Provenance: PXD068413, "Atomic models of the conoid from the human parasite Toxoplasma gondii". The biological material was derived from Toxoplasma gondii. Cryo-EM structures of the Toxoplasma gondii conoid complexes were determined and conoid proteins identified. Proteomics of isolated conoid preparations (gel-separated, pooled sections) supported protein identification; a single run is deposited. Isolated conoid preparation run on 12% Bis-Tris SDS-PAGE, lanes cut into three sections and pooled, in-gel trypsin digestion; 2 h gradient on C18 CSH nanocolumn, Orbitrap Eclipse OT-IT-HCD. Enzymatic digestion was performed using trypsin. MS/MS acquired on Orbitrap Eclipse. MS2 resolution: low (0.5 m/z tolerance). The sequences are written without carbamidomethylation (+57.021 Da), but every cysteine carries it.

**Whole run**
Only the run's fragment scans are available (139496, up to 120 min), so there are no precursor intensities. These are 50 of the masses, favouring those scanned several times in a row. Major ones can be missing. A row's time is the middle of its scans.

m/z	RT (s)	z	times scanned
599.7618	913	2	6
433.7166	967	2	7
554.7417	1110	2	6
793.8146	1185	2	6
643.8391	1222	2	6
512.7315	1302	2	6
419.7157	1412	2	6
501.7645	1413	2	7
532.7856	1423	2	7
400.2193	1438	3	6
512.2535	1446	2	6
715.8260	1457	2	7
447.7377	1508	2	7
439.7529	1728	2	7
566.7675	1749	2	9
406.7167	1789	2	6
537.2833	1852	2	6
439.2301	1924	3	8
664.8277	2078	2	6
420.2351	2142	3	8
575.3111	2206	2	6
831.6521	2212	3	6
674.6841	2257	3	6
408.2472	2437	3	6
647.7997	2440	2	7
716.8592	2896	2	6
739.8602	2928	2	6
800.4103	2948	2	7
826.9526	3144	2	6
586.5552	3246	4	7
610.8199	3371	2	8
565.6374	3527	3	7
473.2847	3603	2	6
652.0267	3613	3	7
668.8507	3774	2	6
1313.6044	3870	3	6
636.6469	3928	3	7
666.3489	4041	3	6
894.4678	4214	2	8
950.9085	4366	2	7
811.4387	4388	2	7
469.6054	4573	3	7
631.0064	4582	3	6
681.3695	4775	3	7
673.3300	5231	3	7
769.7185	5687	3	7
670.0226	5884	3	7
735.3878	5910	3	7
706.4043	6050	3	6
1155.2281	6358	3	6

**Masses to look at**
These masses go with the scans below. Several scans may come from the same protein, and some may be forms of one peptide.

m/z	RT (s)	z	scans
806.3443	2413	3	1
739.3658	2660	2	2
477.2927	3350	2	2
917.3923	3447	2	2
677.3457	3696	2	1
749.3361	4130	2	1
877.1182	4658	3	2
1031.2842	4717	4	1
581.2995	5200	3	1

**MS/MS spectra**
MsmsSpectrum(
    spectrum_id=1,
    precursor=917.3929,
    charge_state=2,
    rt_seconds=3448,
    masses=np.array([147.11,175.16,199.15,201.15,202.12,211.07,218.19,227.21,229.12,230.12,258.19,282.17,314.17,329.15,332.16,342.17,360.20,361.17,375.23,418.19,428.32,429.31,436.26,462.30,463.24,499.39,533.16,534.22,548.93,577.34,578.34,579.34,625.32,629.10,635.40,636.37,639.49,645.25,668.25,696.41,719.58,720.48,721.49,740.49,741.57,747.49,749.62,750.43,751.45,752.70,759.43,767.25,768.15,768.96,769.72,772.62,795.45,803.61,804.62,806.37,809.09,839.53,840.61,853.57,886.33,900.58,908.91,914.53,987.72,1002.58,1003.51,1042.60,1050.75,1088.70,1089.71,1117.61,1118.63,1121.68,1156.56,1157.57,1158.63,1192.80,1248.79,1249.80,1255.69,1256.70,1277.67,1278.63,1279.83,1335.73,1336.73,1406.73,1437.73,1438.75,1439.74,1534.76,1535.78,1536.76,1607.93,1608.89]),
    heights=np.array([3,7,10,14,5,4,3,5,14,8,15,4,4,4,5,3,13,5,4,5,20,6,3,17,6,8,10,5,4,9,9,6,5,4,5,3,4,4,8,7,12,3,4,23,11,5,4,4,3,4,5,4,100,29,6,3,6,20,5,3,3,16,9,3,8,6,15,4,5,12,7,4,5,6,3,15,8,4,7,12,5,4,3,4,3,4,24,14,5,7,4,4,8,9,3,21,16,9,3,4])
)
Match: EVAPCCDYVYDSSLR (secure)
Peak labels:
y1: 175.16
y3: 375.23
y4: 462.30
y5: 577.34
y6: 740.49
y7: 839.53
y8: 1002.58
y9: 1117.61
y10: 1277.67
y10^2: 639.49
y11: 1437.73
y11^2: 719.58
y12: 1534.76
y12^2: 768.15
y13^2: 803.61
b2: 229.12
b3-H2O: 282.17
a2: 201.15
y4 M+1: 463.24
y6 M+1: 741.57
y7 M+1: 840.61
y8 M+1: 1003.51
y9 M+1: 1118.63
y10 M+1: 1278.63
y11 M+1: 1438.75
y12 M+1: 1535.78

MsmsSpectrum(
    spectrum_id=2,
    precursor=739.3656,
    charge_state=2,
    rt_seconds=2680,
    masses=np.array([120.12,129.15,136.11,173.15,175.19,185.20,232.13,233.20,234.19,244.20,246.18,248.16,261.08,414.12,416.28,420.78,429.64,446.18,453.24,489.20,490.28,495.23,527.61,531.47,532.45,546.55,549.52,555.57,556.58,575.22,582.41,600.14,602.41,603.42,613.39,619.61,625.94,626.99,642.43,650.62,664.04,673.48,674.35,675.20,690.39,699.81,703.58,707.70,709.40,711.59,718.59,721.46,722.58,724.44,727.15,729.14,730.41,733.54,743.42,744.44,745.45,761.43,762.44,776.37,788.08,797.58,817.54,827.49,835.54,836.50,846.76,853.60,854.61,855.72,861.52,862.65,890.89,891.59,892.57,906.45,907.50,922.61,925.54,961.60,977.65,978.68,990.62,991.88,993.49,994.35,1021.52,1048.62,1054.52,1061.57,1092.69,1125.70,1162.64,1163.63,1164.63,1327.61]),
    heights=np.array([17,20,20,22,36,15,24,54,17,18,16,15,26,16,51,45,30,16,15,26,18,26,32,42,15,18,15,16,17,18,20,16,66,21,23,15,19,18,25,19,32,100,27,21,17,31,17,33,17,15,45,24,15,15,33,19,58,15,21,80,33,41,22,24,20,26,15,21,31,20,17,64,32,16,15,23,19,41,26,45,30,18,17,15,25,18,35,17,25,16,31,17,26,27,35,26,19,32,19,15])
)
Match: TAAANAAAGAAENAFR via the M+1 peak (probable)
Peak labels:
y1: 175.19
y6: 707.70
y8: 835.54
y9: 906.45
y10: 977.65
y11: 1048.62
y12: 1162.64
b2: 173.15
b3: 244.20
b8: 642.43
y6-NH3: 690.39
imm F: 120.12
y8 M+1: 836.50
y9 M+1: 907.50
y10 M+1: 978.68

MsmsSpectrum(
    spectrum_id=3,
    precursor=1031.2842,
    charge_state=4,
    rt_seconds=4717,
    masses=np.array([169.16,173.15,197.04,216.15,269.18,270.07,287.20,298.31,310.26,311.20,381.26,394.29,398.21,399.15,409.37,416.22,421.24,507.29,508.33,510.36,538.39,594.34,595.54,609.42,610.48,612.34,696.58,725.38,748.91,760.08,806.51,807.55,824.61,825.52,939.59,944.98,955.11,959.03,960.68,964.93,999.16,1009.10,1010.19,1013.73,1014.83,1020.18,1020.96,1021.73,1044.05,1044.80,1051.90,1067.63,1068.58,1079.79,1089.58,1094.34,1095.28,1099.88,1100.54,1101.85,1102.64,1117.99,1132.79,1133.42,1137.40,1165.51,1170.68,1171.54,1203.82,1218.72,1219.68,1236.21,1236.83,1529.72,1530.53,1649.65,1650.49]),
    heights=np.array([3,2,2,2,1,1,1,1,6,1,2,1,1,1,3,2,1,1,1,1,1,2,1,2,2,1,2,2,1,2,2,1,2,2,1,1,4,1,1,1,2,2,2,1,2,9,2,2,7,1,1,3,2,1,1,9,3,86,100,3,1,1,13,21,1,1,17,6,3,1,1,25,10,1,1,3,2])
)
Match: unknown

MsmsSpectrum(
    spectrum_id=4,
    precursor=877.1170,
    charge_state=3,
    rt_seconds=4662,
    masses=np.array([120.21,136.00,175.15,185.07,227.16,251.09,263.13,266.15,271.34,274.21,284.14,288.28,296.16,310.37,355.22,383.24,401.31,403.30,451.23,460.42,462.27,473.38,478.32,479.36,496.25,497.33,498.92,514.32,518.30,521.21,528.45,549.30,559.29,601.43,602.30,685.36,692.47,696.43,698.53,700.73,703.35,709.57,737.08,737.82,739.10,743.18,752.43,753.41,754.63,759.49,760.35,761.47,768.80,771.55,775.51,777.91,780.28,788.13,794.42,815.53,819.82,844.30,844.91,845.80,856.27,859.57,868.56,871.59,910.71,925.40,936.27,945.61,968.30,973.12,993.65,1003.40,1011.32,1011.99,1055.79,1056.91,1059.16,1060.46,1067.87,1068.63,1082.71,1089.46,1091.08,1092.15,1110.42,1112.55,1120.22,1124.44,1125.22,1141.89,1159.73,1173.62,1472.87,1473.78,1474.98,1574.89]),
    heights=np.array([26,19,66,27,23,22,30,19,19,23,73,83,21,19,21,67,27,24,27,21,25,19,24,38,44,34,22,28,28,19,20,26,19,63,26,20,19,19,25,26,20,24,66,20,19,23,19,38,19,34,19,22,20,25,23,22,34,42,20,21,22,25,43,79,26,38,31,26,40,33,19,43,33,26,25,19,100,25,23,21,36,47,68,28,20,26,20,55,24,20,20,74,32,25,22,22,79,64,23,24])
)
Match: SPVVLLSNM(+15.99)VTPSEVDGELKDEVR (secure)
Peak labels:
y1: 175.15
y2: 274.21
y3: 403.30
y4: 518.30
y6: 759.49
y8: 945.61
y8^2: 473.38
y9: 1060.46
y10: 1159.73
y13: 1472.87
y13^2: 737.08
y16^2: 910.71
y18^2: 1011.32
y19^2: 1067.87
y20^2: 1124.44
y21^2: 1173.62
b2: 185.07
b3: 284.14
b4: 383.24
b5: 496.25
b7: 696.43
b18^2: 936.27
b3-H2O: 266.15
b5-H2O: 478.32
a4: 355.22
y6 M+1: 760.35
y13 M+1: 1473.78

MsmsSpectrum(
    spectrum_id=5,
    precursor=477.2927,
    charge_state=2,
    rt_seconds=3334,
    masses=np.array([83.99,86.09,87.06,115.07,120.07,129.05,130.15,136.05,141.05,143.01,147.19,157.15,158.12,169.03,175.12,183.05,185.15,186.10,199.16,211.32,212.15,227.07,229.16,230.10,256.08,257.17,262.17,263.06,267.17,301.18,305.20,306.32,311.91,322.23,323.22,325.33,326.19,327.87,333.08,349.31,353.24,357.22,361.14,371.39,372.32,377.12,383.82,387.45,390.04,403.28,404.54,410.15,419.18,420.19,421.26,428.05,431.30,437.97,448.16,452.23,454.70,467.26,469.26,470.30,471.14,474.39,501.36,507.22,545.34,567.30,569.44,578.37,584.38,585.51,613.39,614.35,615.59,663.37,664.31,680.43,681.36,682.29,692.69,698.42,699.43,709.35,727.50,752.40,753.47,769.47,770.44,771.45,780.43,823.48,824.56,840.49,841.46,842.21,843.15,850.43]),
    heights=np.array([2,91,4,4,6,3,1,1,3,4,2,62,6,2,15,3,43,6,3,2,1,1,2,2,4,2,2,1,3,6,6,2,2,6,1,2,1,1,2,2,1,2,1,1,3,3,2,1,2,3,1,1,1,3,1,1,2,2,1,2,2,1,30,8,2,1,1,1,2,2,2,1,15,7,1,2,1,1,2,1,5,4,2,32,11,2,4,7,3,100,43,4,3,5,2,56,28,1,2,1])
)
Match: unassigned

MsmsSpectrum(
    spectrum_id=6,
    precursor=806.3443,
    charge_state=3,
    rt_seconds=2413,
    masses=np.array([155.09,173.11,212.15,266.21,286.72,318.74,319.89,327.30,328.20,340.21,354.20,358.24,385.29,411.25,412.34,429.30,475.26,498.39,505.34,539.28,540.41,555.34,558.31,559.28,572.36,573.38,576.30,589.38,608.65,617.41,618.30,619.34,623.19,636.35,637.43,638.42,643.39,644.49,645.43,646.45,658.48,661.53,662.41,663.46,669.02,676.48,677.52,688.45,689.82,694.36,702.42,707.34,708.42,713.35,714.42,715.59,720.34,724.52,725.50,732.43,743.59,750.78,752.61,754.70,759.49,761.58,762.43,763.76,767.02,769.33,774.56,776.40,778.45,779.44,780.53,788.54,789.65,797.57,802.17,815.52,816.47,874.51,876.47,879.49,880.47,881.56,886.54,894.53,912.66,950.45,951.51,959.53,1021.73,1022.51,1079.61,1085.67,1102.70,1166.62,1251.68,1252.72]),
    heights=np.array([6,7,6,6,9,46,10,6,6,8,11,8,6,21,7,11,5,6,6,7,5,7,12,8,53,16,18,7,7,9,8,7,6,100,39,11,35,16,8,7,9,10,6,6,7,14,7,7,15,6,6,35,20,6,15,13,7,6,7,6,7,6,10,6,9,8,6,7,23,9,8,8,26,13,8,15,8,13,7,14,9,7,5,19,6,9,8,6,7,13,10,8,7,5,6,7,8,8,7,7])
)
Match: GTAGAAFSGGPM(+15.99)TESEATAAPGCM(+15.99)R (secure)
Peak labels:
y4: 539.28
y5: 636.35
y5^2: 318.74
y6: 707.34
y6^2: 354.20
y7: 778.45
y8: 879.49
y9: 950.45
y10: 1079.61
y11: 1166.62
b5: 358.24
b6: 429.30
b7: 576.30
b9: 720.34
b11: 874.51
b14: 1251.68
y13-H2O^2: 689.82
b3-H2O: 212.15
b5-H2O: 340.21
b6-H2O: 411.25
b7-H2O: 558.31
b9-H2O: 702.42
b10-H2O: 759.49
b14-H2O^2: 617.41
b22-H2O^2: 959.53
b6-H2O M+1: 412.34
y5 M+1: 637.43
y6 M+1: 708.42
y7 M+1: 779.44
y8 M+1: 880.47

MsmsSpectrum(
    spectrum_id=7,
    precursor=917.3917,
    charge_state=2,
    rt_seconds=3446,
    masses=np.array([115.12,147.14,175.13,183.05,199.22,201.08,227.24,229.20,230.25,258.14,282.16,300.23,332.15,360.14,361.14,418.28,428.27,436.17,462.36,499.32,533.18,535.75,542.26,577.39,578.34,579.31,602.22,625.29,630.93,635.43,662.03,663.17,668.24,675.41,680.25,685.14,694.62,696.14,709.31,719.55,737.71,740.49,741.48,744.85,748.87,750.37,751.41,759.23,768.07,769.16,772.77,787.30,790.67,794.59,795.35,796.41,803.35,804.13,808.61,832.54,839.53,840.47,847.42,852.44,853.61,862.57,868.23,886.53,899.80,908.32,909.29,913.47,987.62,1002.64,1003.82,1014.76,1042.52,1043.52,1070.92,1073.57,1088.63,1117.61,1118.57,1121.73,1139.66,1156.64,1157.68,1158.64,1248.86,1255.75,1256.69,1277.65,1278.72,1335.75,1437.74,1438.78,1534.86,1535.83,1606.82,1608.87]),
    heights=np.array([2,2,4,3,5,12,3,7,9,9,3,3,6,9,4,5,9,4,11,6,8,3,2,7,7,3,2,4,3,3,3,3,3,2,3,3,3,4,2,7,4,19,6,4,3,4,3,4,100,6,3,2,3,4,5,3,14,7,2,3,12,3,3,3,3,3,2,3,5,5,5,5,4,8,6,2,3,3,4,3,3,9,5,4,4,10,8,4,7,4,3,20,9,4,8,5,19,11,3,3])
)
The same precursor as scan 1 and at about the same time. The peaks in common include scan 1's y7, y8, y9, y10, y11, y12, y12^2 and y13^2.
Match: EVAPCCDYVYDSSLR (secure)
Peak labels:
y1: 175.13
y4: 462.36
y5: 577.39
y6: 740.49
y7: 839.53
y8: 1002.64
y9: 1117.61
y10: 1277.65
y11: 1437.74
y12: 1534.86
y12^2: 768.07
y13^2: 803.35
b2: 229.20
b3: 300.23
b3-H2O: 282.16
a2: 201.08
y6 M+1: 741.48
y7 M+1: 840.47
y8 M+1: 1003.82
y9 M+1: 1118.57
y10 M+1: 1278.72
y11 M+1: 1438.78
y12 M+1: 1535.83

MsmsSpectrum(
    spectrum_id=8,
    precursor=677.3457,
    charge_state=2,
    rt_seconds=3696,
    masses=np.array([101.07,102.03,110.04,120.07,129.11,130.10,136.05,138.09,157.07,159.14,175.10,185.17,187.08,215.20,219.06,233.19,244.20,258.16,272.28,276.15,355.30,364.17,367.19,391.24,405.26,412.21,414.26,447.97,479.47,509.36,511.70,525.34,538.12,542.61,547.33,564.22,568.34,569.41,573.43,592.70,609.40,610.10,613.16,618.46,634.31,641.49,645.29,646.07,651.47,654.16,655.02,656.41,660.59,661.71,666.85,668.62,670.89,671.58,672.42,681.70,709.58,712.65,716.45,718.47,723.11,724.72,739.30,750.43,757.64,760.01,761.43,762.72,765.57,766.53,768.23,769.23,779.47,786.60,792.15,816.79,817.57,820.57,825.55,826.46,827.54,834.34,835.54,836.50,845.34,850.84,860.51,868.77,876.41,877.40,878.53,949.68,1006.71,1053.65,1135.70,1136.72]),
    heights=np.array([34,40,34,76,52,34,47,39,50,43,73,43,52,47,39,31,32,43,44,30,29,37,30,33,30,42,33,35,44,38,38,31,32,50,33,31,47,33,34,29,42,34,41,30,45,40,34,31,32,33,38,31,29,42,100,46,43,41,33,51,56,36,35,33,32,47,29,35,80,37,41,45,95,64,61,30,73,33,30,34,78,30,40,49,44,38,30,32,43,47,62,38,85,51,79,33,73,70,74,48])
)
Match: AM(+15.99)EGALGVASYLR (secure)
Peak labels:
y1: 175.10
y5: 609.40
y7: 765.57
y8: 878.53
y9: 949.68
y10: 1006.71
y11: 1135.70
b2: 219.06
b4: 405.26
precursor-H2O^2: 668.62
imm Y: 136.05
y11 M+1: 1136.72

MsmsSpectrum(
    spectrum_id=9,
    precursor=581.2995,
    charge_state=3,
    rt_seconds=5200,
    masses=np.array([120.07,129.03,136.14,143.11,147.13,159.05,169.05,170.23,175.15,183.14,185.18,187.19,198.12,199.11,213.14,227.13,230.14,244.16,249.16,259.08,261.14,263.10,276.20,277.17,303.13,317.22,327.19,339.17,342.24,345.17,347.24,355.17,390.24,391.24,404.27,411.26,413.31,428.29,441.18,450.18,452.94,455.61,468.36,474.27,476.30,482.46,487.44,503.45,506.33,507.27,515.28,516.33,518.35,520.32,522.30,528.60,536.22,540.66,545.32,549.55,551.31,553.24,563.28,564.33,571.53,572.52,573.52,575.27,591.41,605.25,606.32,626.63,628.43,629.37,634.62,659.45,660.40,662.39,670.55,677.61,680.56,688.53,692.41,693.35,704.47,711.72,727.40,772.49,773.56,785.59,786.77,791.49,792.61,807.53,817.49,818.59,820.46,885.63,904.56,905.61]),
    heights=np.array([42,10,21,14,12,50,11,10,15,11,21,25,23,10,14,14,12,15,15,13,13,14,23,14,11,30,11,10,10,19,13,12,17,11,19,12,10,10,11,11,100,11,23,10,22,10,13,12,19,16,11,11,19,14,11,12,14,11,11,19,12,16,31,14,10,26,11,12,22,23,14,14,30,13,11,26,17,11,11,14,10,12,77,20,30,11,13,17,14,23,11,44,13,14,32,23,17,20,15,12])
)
Match: SVFQAFGTIVSVDM(+15.99)PK (secure)
Peak labels:
y1: 147.13
y2: 244.16
y4: 506.33
y6: 692.41
y7: 791.49
y8: 904.56
y8^2: 452.94
y9^2: 503.45
b2: 187.19
b9^2: 476.30
a2: 159.05
y5 or y11^2: 605.25
imm F: 120.07
y6 M+1: 693.35
y7 M+1: 792.61

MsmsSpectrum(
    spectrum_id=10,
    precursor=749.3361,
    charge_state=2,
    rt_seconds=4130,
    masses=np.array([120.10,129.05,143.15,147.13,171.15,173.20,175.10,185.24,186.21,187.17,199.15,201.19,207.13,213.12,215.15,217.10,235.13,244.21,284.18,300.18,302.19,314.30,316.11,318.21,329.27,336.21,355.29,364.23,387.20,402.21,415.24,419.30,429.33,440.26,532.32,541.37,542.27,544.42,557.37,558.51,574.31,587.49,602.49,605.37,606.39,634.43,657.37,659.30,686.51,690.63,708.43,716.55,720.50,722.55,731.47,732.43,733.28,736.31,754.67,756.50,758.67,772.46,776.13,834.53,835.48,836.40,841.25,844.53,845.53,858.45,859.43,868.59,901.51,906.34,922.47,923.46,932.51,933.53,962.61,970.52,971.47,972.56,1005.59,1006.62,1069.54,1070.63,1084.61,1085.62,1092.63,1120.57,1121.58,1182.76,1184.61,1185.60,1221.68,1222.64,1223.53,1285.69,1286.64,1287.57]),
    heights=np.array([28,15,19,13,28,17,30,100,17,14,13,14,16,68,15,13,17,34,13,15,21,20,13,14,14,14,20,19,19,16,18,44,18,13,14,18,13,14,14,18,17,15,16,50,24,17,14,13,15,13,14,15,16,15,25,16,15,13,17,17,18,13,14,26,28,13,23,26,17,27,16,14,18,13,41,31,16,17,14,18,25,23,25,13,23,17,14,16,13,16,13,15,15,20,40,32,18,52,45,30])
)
Match: VITDFSDDWPM(+15.99)R (secure)
Peak labels:
y1: 175.10
y3: 419.30
y4: 605.37
y5: 720.50
y6: 835.48
y7: 922.47
y8: 1069.54
y9: 1184.61
y10: 1285.69
b2: 213.12
b3: 314.30
b4: 429.33
y3-NH3: 402.21
b5-H2O: 558.51
a2: 185.24
imm F: 120.10
y4 M+1: 606.39
y6 M+1: 836.40
y7 M+1: 923.46
y8 M+1: 1070.63
y10 M+1: 1286.64

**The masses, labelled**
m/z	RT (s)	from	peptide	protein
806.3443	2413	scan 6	GTAGAAFSGGPM(+15.99)TESEATAAPGCM(+15.99)R	Uncharacterized protein (S8F7A6)
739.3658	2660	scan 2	TAAANAAAGAAENAFR via the M+1 peak	-
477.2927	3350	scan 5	unlabelled	-
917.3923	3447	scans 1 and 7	EVAPCCDYVYDSSLR	Uncharacterized protein (S8F7A6)
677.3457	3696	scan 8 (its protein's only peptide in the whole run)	AM(+15.99)EGALGVASYLR	TGRH88_069870 (rests on one peptide)
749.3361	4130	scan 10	VITDFSDDWPM(+15.99)R	Uncharacterized protein (S8F7A6)
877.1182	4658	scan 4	SPVVLLSNM(+15.99)VTPSEVDGELKDEVR	RNA recognition motif-containing protein (A0A125YU00)
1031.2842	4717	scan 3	unlabelled	-
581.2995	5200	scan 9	SVFQAFGTIVSVDM(+15.99)PK	RNA recognition motif-containing protein (A0A125YU00)

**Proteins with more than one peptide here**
- Scans 1, 6, 7 and 10: 3 peptides of Uncharacterized protein (TGME49_241890, S8F7A6). These scans cover residues 4-28, 55-69 and 113-124 of its 175 residues.
- Scans 4 and 9: 2 peptides of RNA recognition motif-containing protein (TGME49_202770, A0A125YU00). These scans cover residues 93-108 and 442-465 of its 532 residues.